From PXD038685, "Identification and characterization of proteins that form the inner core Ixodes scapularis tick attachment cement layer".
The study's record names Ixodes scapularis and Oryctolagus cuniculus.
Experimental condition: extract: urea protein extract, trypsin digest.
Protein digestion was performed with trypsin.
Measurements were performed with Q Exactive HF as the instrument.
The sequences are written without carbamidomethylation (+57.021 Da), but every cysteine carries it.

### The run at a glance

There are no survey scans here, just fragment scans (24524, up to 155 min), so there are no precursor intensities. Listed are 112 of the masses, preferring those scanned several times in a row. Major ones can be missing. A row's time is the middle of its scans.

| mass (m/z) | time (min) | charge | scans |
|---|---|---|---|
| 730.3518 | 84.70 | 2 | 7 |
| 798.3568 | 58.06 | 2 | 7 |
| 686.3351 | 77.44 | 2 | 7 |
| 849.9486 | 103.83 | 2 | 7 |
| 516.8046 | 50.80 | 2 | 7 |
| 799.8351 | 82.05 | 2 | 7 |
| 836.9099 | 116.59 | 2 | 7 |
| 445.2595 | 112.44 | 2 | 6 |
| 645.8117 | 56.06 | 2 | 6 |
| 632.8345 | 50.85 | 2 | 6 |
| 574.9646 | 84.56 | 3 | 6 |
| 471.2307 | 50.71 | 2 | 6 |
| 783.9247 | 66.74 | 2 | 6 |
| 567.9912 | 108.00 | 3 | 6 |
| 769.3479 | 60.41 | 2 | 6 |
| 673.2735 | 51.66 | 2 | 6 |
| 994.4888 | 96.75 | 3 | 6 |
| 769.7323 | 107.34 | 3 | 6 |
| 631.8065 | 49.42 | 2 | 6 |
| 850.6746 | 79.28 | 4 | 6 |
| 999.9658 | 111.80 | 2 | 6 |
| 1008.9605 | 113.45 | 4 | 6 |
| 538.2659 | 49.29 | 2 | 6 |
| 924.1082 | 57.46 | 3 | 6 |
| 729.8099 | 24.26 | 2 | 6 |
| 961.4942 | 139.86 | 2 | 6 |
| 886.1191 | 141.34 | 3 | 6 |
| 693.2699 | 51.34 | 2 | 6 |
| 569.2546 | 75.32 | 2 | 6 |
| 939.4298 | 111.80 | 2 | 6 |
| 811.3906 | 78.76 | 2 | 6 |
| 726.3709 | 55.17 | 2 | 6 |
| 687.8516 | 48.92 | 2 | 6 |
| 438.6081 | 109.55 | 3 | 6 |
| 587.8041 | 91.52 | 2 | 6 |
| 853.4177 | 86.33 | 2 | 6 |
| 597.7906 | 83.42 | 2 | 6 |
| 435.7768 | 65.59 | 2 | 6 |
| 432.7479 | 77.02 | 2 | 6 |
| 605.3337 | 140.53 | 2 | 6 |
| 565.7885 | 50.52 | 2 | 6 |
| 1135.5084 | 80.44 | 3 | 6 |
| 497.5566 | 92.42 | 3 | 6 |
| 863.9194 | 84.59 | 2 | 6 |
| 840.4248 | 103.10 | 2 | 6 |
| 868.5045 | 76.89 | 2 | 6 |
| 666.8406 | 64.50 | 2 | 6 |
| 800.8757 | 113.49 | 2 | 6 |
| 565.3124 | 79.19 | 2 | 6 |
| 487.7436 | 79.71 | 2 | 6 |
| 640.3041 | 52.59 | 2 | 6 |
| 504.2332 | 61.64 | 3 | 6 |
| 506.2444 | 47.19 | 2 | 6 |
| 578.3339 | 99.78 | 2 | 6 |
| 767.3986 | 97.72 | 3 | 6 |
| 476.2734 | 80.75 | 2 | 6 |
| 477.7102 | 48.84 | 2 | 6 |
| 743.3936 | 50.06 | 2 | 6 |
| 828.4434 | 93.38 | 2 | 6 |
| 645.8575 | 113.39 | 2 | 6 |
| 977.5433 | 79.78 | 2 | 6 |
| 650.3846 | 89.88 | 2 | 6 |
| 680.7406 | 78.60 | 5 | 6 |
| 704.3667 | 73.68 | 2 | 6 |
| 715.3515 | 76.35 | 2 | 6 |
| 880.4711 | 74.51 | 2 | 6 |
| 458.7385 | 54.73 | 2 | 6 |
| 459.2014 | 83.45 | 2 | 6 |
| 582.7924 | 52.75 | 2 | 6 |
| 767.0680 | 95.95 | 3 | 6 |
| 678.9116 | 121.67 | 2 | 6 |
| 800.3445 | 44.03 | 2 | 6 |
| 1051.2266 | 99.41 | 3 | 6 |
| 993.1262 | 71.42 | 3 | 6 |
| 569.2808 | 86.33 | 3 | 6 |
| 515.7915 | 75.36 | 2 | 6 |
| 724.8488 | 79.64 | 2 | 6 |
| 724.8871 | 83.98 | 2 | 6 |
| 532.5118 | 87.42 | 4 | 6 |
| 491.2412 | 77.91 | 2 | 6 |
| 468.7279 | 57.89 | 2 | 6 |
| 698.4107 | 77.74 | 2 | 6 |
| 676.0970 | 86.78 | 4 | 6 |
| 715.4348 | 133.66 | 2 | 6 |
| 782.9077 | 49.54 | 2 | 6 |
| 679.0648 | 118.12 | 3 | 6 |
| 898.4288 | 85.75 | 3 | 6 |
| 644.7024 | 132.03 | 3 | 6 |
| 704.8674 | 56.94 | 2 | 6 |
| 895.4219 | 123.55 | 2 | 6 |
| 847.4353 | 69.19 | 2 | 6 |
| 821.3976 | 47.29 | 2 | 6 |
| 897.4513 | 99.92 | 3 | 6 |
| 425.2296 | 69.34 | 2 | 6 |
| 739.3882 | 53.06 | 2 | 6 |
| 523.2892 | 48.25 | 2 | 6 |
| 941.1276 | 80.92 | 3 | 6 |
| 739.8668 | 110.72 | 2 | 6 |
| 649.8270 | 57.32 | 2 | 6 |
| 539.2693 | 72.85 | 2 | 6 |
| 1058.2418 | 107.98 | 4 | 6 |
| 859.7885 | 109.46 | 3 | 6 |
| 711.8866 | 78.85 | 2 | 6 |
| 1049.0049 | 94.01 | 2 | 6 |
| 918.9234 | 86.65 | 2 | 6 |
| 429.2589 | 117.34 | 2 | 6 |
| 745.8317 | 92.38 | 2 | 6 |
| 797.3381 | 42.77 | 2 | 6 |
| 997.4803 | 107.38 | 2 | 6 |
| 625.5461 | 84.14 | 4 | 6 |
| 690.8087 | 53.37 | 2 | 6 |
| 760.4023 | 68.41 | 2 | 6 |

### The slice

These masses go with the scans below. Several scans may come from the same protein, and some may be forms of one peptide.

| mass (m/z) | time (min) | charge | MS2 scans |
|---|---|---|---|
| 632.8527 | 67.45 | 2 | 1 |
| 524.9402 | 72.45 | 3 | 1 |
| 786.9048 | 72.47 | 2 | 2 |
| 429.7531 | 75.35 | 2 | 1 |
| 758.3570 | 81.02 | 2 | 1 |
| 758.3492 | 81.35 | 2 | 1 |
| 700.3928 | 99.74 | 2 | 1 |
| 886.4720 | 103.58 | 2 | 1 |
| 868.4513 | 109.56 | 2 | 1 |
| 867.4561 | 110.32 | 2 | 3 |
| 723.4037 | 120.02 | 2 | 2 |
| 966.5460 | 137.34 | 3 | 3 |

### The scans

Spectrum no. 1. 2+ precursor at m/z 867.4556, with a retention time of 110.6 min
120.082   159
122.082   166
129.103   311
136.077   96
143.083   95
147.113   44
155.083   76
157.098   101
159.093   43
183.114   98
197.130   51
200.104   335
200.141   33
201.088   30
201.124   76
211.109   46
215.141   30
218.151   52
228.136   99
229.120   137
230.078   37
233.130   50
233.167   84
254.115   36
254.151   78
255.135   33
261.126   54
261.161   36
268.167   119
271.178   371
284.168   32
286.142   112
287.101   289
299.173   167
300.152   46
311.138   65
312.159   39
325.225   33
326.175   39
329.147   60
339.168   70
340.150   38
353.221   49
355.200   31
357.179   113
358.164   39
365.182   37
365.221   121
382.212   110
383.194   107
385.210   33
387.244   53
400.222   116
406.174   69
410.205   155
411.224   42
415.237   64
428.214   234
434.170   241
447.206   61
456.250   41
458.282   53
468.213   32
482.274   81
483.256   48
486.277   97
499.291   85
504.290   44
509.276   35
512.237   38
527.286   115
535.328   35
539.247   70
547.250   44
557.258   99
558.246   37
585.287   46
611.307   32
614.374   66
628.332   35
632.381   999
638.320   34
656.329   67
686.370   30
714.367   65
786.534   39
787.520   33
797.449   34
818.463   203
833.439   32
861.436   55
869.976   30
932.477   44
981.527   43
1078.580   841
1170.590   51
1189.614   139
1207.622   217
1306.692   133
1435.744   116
ID: AAGVEVEPYWPGLFAK (confidence 0.99)
Peak assignments: F immonium (120.082), y1-H2O+ (129.103), Y immonium (136.077), b2+ (143.083), y1+ (147.113), PG internal (155.083), GV internal (157.098), W immonium (159.093), b3+ (200.104), y2-H2O+ (200.141), y2-NH3+ (201.124), VE-H2O internal (211.109), y2+ (218.151), AGV internal (228.136), VE internal (229.120), PY-CO internal (233.130), LF-CO internal (233.167), PY internal (261.126), LF internal (261.161), PGL internal (268.167), a4+ (271.178), GVE internal (286.142), b4+ (299.173), VEP internal (326.175), EVE-H2O internal (340.150), AGVE internal (357.179), EVE internal (358.164), y3+ (365.221), GVEV internal (385.210), a5+ (400.222), b5-H2O+ (410.205), PGLF internal (415.237), b5+ (428.214), PYW internal (447.206), PGLFA internal (486.277), a6+ (499.291), b6-H2O+ (509.276), b6+ (527.286), y5+ (535.328), a7+ (628.332), y6+ (632.381), b7-H2O+ (638.320), b7+ (656.329), PYWPGL internal (714.367), y7+ (818.463), y8+ (981.527), y9+ (1078.580), y10-H2O+ (1189.614), y10+ (1207.622), y11+ (1306.692), y12+ (1435.744)

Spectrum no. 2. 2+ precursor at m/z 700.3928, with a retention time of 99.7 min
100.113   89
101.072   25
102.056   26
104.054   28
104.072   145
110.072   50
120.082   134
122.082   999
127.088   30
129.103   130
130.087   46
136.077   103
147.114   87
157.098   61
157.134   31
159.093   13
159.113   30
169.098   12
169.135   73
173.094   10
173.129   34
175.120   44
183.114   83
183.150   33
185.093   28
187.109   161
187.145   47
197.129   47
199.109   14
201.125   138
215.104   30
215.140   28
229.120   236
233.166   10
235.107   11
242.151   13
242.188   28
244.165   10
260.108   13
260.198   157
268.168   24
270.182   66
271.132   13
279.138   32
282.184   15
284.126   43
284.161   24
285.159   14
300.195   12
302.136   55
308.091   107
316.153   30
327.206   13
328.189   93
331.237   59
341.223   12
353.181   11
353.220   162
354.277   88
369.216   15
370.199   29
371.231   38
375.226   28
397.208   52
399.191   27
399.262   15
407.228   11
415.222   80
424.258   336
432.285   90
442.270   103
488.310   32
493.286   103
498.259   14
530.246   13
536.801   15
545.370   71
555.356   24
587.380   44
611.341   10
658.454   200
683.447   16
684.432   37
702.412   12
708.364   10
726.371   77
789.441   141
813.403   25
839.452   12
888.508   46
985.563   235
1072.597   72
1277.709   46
ID: LDVSPVSDVLDIK (confidence 0.99)
Peak assignments: y1-H2O+ (129.103), y1-NH3+ (130.087), y1+ (147.114), a2+ (201.125), b2+ (229.120), y2-H2O+ (242.188), y2+ (260.198), DVS-H2O internal (284.126), VSP internal (284.161), a3+ (300.195), DVS internal (302.136), b3+ (328.189), y3+ (375.226), b4-H2O+ (397.208), DVSP internal (399.191), b4+ (415.222), y4+ (488.310), y9++ (493.286), PVSDV internal (498.259), y10++ (536.801), y5+ (587.380), b6+ (611.341), y6+ (702.412), y7+ (789.441), b8+ (813.403), y8+ (888.508), y9+ (985.563), y10+ (1072.597)

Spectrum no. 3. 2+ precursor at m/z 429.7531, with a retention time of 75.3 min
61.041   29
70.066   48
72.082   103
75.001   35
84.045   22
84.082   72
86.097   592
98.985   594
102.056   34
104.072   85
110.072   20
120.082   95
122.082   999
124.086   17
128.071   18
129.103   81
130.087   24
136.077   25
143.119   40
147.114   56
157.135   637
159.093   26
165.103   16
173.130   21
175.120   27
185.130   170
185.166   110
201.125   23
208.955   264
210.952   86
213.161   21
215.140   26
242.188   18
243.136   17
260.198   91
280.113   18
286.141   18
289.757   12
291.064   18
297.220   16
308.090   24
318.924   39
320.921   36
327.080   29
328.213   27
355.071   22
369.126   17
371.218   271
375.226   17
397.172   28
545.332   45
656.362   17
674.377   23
ID: ALEGLDLK (confidence 0.85); else other (confidence 0.15)
Peak assignments: E-H2O immonium (84.045), K-NH3 immonium (84.082), L/I immonium (86.097), E immonium (102.056), y1-H2O+ (129.103), y1-NH3+ (130.087), y1+ (147.114), a2+ (157.135), b2+ (185.130), y2-H2O+ (242.188), y2+ (260.198), GLD internal (286.141), y3+ (375.226), y5+ (545.332), y6-H2O+ (656.362), y6+ (674.377)

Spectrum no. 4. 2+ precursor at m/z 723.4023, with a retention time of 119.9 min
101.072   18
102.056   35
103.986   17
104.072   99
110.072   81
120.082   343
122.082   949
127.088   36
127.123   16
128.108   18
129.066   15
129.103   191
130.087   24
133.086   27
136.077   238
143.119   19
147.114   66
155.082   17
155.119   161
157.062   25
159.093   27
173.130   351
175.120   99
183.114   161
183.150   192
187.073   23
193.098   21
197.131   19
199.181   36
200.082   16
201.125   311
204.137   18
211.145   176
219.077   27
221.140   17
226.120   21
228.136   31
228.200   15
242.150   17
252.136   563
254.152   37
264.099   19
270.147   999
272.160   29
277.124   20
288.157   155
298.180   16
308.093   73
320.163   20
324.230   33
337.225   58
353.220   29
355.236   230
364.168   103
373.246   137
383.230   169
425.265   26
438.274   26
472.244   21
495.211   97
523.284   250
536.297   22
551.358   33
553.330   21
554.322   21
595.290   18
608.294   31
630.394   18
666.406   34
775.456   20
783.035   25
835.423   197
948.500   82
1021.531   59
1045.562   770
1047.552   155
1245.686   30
ID: not identified

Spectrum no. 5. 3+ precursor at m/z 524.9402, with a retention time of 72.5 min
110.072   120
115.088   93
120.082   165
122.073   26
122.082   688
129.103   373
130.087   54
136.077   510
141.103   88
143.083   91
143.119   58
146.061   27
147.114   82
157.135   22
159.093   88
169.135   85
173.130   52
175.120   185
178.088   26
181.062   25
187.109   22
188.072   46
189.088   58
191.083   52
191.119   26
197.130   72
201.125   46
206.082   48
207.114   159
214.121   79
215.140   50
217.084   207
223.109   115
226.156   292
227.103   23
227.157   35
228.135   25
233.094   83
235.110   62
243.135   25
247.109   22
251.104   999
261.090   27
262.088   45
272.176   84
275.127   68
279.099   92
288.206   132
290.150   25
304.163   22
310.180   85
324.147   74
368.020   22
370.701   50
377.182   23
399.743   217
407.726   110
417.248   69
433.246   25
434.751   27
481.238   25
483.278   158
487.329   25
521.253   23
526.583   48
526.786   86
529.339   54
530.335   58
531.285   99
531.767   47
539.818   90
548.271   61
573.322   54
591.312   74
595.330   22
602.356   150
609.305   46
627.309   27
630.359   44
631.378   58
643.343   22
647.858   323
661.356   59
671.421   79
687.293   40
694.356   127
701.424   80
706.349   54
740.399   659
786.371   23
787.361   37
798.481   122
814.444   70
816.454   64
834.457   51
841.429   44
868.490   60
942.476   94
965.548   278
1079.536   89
ID: DYSELPKPERPEI (confidence 0.99)
Peak assignments: Y immonium (136.077), y2-H2O+ (243.135), a2+ (251.104), b2-H2O+ (261.090), b2+ (279.099), y6++ (370.701), y7++ (434.751), y8++ (483.278), b9-H2O++ (521.253), y9++ (539.818), y10-H2O++ (595.330), PERPE internal (609.305), y5+ (643.343), y11++ (647.858), y6+ (740.399), y7+ (868.490), y8+ (965.548)

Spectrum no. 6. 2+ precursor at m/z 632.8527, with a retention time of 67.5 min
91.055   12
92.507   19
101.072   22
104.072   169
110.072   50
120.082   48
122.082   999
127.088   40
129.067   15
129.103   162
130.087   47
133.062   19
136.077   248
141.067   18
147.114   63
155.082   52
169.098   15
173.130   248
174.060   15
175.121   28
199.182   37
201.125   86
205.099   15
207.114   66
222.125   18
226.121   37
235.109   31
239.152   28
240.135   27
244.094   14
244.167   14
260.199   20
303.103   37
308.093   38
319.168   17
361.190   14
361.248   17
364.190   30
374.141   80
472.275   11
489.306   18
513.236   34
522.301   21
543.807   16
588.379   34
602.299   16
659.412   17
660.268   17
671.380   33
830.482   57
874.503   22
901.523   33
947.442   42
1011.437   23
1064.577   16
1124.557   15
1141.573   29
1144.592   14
ID: SIYAGNAVQTLK (confidence 0.99)
Peak assignments: Q immonium (101.072), y1-H2O+ (129.103), y1-NH3+ (130.087), Y immonium (136.077), y1+ (147.114), a2+ (173.130), b2+ (201.125), y2+ (260.199), y3+ (361.248), b3+ (364.190), y4-NH3+ (472.275), y4+ (489.306), y5+ (588.379), y6+ (659.412), y8+ (830.482), y9+ (901.523), y10+ (1064.577)

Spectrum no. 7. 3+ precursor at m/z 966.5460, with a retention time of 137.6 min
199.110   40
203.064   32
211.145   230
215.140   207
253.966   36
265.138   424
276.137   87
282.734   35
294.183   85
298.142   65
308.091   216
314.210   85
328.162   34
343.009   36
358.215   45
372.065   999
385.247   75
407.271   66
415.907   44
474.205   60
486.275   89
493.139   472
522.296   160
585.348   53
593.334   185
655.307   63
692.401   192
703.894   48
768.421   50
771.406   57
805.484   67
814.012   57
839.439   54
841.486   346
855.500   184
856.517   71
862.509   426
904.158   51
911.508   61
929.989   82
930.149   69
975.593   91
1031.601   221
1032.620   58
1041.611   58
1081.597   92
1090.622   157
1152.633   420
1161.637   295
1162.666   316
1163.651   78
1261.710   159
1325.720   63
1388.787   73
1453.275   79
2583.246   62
ID: TIVAINKDPEAPIFQVADLGLVADLFK (confidence 0.99)
Peak assignments: b2+ (215.140), y2+ (294.183), PEA internal (298.142), b3+ (314.210), PIF internal (358.215), b4+ (385.247), y3+ (407.271), PIFQ internal (486.275), y4+ (522.296), y5+ (593.334), y6+ (692.401), y7+ (805.484), b8+ (855.500), y8+ (862.509), y9+ (975.593), b10+ (1081.597), y10+ (1090.622), b11+ (1152.633), y13+ (1388.787)

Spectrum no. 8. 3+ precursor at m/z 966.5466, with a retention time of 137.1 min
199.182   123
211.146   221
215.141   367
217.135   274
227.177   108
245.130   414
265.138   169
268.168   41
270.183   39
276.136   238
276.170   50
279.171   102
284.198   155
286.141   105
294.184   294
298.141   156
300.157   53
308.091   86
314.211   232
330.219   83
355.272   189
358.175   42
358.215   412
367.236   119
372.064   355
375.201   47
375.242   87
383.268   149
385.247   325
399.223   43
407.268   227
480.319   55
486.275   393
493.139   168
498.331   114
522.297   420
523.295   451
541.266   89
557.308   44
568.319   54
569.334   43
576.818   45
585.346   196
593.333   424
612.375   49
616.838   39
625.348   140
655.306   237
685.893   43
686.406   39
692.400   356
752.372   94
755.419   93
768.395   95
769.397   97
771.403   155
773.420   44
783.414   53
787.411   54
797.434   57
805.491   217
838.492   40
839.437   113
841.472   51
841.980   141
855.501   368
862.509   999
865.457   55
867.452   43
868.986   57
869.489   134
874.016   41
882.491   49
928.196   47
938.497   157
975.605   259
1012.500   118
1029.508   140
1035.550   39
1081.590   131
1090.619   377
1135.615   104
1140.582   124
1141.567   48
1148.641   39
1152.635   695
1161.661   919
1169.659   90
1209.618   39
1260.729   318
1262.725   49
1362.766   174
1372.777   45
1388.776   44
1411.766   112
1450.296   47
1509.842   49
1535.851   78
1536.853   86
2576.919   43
The same precursor as scan 7. Recurring here: scan 7's y4+, y5+, y6+, y7+, y8+, y9+, y10+ and y13+.
ID: TIVAINKDPEAPIFQVADLGLVADLFK (confidence 0.99)
Peak assignments: PI internal (211.146), b2+ (215.141), GLV internal (270.183), FQ internal (276.136), IVA internal (284.198), VAD internal (286.141), y2+ (294.184), PEA internal (298.141), ADL internal (300.157), b3+ (314.211), NKD internal (358.175), PIF internal (358.215), b4-H2O+ (367.236), LGLV internal (383.268), b4+ (385.247), y3+ (407.268), b5-H2O+ (480.319), PIFQ internal (486.275), b5+ (498.331), y4+ (522.297), b11++ (576.818), PIFQV internal (585.346), y5+ (593.333), b6+ (612.375), b12-NH3++ (616.838), b12++ (625.348), y13-H2O++ (685.893), y6+ (692.400), b14++ (755.419), y7+ (805.491), b8+ (855.501), y8+ (862.509), b16++ (868.986), y9+ (975.605), b10+ (1081.590), y10+ (1090.619), b11-NH3+ (1135.615), b11+ (1152.635), y11+ (1161.661), y12+ (1260.729), b13+ (1362.766), y13+ (1388.776), b14+ (1509.842), y14+ (1535.851), y14+ iso1 (1536.853)

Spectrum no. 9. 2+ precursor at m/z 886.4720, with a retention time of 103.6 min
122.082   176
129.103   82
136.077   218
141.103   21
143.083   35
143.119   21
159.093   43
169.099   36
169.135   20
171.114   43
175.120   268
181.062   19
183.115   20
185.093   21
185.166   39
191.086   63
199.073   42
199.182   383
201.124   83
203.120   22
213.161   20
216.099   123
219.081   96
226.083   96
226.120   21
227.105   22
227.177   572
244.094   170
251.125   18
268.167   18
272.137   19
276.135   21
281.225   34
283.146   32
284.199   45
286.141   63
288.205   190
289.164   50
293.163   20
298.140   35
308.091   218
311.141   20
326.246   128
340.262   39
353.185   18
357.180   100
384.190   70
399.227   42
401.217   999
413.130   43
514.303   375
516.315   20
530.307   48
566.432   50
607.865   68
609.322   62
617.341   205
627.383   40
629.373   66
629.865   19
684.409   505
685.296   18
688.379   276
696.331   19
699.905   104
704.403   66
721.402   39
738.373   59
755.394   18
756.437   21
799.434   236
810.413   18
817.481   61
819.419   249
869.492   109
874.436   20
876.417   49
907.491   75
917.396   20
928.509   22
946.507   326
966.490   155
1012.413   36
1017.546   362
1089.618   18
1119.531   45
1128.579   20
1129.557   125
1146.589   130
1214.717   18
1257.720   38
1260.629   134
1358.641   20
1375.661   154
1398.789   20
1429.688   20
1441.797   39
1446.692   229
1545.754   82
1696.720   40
ID: LLVADNEAFDGLLPER (confidence 0.99)
Peak assignments: VA-CO internal (143.119), VA internal (171.114), y1+ (175.120), LV-CO internal (185.166), a2+ (199.182), LV internal (213.161), PE internal (227.105), b2+ (227.177), LVA internal (284.199), VAD internal (286.141), b3+ (326.246), y3-NH3+ (384.190), LVAD internal (399.227), y3+ (401.217), y4+ (514.303), b6-NH3+ (609.322), y5+ (627.383), y6+ (684.409), b7-NH3+ (738.373), b7+ (755.394), y7+ (799.434), y8+ (946.507), y9+ (1017.546), y10-H2O+ (1128.579), y10-NH3+ (1129.557), y10+ (1146.589), y11+ (1260.629), y12-NH3+ (1358.641), y12+ (1375.661), y13+ (1446.692), y14+ (1545.754)
Probable second peptide in the scan: NEIGWNIHCDEYYFMASQLNR, charge 3, m/z 887.40; its peaks: b2+ (244.094), y2+ (289.164), b3+ (357.180), y4+ (530.307), y5+ (617.341), y6+ (688.379), y7+ (819.419), y8+ (966.490), y13+ (1696.720)

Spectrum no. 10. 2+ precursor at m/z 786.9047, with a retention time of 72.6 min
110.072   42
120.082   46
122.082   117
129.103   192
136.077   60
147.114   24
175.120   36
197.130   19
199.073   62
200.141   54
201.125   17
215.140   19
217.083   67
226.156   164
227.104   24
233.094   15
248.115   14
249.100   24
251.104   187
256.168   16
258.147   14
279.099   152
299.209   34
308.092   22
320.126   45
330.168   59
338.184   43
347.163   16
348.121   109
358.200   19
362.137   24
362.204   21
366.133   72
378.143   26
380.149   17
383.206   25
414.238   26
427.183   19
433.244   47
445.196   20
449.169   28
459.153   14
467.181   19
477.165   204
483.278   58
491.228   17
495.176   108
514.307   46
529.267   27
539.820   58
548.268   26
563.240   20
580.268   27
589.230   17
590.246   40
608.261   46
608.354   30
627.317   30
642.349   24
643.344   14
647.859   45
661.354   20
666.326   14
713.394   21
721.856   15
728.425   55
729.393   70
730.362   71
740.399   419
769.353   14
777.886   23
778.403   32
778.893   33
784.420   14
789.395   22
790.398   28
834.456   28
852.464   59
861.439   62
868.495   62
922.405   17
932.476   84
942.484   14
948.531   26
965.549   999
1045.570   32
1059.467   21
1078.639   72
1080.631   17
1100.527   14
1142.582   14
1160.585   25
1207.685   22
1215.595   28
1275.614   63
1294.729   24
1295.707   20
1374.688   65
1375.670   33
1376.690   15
Same neutral mass as scan 5, at another charge and at about the same time. The peaks in common include scan 5's b2+, y5+, y6+, y7+, y8+, y8++, y9++ and y11++.
ID: DYSELPKPERPEI (confidence 0.99)
Peak assignments: Y immonium (136.077), SE-H2O internal (199.073), SE internal (217.083), PK internal (226.156), PE internal (227.104), a2+ (251.104), b2+ (279.099), SEL internal (330.168), b3-H2O+ (348.121), y3+ (358.200), YSE-H2O internal (362.137), b3+ (366.133), YSE internal (380.149), PER internal (383.206), a4+ (467.181), b4-H2O+ (477.165), y8++ (483.278), b4+ (495.176), y4+ (514.307), y9++ (539.820), a5+ (580.268), b5-H2O+ (590.246), b5+ (608.261), PKPER internal (608.354), y5+ (643.344), y11++ (647.859), y12++ (729.393), y6+ (740.399), y7+ (868.495), y8+ (965.549), y9+ (1078.639), y10+ (1207.685)

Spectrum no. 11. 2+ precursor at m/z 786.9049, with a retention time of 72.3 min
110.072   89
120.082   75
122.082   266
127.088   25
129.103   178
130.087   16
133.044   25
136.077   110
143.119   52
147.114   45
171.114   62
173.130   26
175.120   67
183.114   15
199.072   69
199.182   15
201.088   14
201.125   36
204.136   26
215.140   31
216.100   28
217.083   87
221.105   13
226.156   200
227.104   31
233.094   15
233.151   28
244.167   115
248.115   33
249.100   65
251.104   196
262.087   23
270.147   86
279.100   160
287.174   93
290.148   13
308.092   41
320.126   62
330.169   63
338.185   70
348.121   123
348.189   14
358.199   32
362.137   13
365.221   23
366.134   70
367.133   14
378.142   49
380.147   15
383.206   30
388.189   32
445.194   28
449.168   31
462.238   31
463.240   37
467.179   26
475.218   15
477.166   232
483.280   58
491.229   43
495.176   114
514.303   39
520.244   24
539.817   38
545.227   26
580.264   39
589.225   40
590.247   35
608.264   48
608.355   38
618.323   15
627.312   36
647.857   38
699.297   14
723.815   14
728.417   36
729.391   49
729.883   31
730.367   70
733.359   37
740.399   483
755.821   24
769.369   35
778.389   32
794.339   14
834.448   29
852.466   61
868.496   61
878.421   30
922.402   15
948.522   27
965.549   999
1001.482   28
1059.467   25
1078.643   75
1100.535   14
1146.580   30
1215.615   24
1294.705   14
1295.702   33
The same precursor as scan 10 and at about the same time. Shared peaks include that scan's y6+, y7+, y8+, y8++, y9+, y9++, y11++ and y12++.
ID: DYSELPKPERPEI (confidence 0.99)
Peak assignments: Y immonium (136.077), SE-H2O internal (199.072), SE internal (217.083), PK internal (226.156), PE internal (227.104), a2+ (251.104), b2+ (279.100), SEL internal (330.169), b3-H2O+ (348.121), y3+ (358.199), YSE-H2O internal (362.137), b3+ (366.134), YSE internal (380.147), PER internal (383.206), a4+ (467.179), b4-H2O+ (477.166), y8++ (483.280), b4+ (495.176), y4+ (514.303), y9++ (539.817), a5+ (580.264), b5-H2O+ (590.247), b5+ (608.264), PKPER internal (608.355), y11++ (647.857), y12++ (729.391), y6+ (740.399), precursor-NH3++ (778.389), y7+ (868.496), y8-NH3+ (948.522), y8+ (965.549), y9+ (1078.643), b10+ (1215.615), y11+ (1294.705)

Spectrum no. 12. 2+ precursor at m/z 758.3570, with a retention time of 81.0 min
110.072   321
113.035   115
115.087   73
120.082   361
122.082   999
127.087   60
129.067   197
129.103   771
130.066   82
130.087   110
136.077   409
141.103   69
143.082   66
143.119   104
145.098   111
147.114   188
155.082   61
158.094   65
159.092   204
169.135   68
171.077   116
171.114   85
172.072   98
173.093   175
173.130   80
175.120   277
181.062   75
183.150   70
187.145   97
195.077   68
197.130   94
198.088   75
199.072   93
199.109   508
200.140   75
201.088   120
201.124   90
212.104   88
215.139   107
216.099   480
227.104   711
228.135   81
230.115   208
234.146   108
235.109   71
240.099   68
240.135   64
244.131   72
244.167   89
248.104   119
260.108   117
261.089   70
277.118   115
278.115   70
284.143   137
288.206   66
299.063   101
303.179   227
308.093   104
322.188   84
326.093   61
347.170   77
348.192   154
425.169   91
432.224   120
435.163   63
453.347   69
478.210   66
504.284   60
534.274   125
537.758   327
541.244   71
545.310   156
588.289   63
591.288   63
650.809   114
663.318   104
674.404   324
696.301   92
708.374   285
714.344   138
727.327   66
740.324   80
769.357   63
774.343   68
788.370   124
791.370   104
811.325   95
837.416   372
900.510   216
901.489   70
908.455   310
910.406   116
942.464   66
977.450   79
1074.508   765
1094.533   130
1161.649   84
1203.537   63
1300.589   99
ID: TNPEPWQEWSNK (confidence 0.90)
Peak assignments: y1-H2O+ (129.103), y1-NH3+ (130.087), y1+ (147.114), W immonium (159.092), b2-H2O+ (198.088), b2-NH3+ (199.072), b2+ (216.099), y2-NH3+ (244.131), y3+ (348.192), b4-NH3+ (425.169), y4+ (534.274), y8++ (537.758), EPWQ internal (541.244), y10++ (650.809), y5+ (663.318), PWQEW internal (727.327), y6-NH3+ (774.343), y6+ (791.370), y7+ (977.450), y8+ (1074.508), y9+ (1203.537), y10+ (1300.589)

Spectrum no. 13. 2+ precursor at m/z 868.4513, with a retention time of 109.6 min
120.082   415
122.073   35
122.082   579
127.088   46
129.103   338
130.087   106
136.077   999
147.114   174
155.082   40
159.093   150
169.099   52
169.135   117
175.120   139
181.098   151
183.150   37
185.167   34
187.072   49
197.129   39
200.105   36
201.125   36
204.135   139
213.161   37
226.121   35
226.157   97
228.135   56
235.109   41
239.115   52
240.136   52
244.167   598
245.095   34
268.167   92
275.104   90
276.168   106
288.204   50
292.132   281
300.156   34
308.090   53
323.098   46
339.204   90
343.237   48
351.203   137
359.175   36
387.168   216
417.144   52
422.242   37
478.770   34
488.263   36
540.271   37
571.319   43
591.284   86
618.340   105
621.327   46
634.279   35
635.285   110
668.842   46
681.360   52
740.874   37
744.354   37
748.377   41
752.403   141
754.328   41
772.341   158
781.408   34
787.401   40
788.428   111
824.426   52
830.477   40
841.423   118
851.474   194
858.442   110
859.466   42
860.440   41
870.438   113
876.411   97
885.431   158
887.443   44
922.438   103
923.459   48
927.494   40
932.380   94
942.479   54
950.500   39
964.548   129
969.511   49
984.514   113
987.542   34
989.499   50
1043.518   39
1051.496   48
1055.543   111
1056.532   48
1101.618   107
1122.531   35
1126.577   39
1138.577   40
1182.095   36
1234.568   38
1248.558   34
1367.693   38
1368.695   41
ID: [-17.0265]-QFQFTHIVAASTAFGK (confidence 0.99)
Peak assignments: F immonium (120.082), y1-H2O+ (129.103), y1-NH3+ (130.087), y1+ (147.114), y2+ (204.135), y3+ (351.203), a3+ (359.175), b3+ (387.168), y4+ (422.242), b5+ (635.285), y7+ (681.360), a6+ (744.354), y8+ (752.403), b6-H2O+ (754.328), b6+ (772.341), y9+ (851.474), b7+ (885.431), y10+ (964.548), b8+ (984.514), b9+ (1055.543), y11+ (1101.618), b10+ (1126.577), b13-H2O+ (1367.693), b13-H2O+ iso1 (1368.695)

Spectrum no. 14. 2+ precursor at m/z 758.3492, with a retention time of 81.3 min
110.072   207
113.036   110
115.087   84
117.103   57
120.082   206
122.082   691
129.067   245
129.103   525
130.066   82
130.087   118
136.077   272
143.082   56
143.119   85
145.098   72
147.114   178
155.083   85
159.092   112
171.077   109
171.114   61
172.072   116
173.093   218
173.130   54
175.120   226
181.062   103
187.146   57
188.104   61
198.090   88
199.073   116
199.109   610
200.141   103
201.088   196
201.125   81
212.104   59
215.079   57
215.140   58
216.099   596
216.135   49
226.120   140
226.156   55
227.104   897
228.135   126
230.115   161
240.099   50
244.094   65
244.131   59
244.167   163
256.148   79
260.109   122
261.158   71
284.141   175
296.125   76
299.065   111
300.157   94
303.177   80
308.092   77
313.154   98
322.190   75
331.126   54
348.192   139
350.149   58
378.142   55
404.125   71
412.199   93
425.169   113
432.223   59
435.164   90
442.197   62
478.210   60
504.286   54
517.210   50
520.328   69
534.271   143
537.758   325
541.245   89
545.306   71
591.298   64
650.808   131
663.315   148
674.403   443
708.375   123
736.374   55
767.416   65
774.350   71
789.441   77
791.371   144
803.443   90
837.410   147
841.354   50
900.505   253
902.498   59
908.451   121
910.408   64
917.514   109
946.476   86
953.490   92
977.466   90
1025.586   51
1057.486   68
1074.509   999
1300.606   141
Same precursor as scan 12 and at about the same time. Recurring here: that scan's y3+, y4+, y5+, y6+, y8+, y8++, y10+ and y10++.
ID: TNPEPWQEWSNK (confidence 0.99)
Peak assignments: y1-H2O+ (129.103), y1-NH3+ (130.087), y1+ (147.114), W immonium (159.092), a2+ (188.104), b2-H2O+ (198.090), b2-NH3+ (199.073), b2+ (216.099), y2-NH3+ (244.131), y2+ (261.158), b3-NH3+ (296.125), b3+ (313.154), y3+ (348.192), PWQ internal (412.199), b4-NH3+ (425.169), b4+ (442.197), EWSN internal (517.210), y4+ (534.271), y8++ (537.758), EPWQ internal (541.245), y10++ (650.808), y5+ (663.315), y6-NH3+ (774.350), y6+ (791.371), y8-NH3+ (1057.486), y8+ (1074.509), y10+ (1300.606)

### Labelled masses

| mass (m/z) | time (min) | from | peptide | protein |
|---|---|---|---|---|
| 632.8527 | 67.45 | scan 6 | SIYAGNAVQTLK | Putative electron transfer flavoprotein alpha subunit (A0A4D5S0J8) |
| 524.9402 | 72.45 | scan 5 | DYSELPKPERPEI | NADH dehydrogenase 1 alpha subcomplex (Q4PM95) |
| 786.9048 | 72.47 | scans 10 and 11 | DYSELPKPERPEI | NADH dehydrogenase 1 alpha subcomplex (Q4PM95) |
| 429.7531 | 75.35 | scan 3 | ALEGLDLK | Large ribosomal subunit protein P1 (B7PQC5) |
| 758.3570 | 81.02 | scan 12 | TNPEPWQEWSNK | NADH dehydrogenase 1 alpha subcomplex (Q4PM95) |
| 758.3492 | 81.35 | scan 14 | TNPEPWQEWSNK | NADH dehydrogenase 1 alpha subcomplex (Q4PM95) |
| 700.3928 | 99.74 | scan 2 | LDVSPVSDVLDIK | Putative electron transfer flavoprotein alpha subunit (A0A4D5S0J8) |
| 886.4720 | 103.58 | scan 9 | LLVADNEAFDGLLPER | Putative electron transfer flavoprotein alpha subunit (A0A4D5S0J8) |
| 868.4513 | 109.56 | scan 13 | [-17.0265]-QFQFTHIVAASTAFGK | Putative electron transfer flavoprotein alpha subunit (A0A4D5S0J8) |
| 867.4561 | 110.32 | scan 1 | AAGVEVEPYWPGLFAK | Large ribosomal subunit protein P1 (B7PQC5) |
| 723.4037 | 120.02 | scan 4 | unlabelled | - |
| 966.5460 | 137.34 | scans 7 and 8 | TIVAINKDPEAPIFQVADLGLVADLFK | a variant or close relative of Putative electron transfer flavoprotein alpha subunit (A0A4D5S0J8) |

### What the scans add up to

- Scans 1 and 3: 2 peptides of Large ribosomal subunit protein P1 (8053161, B7PQC5). These scans cover residues 34-57 of its 72 residues.
- Scans 2, 6, 7, 8, 9 and 13: 5 peptides of Putative electron transfer flavoprotein alpha subunit (A0A4D5S0J8) or of its close relatives.
- Scans 5, 10, 11, 12 and 14: 2 peptides of NADH dehydrogenase 1 alpha subcomplex (Q4PM95). These scans cover residues 49-60 and 69-81 of its 81 residues.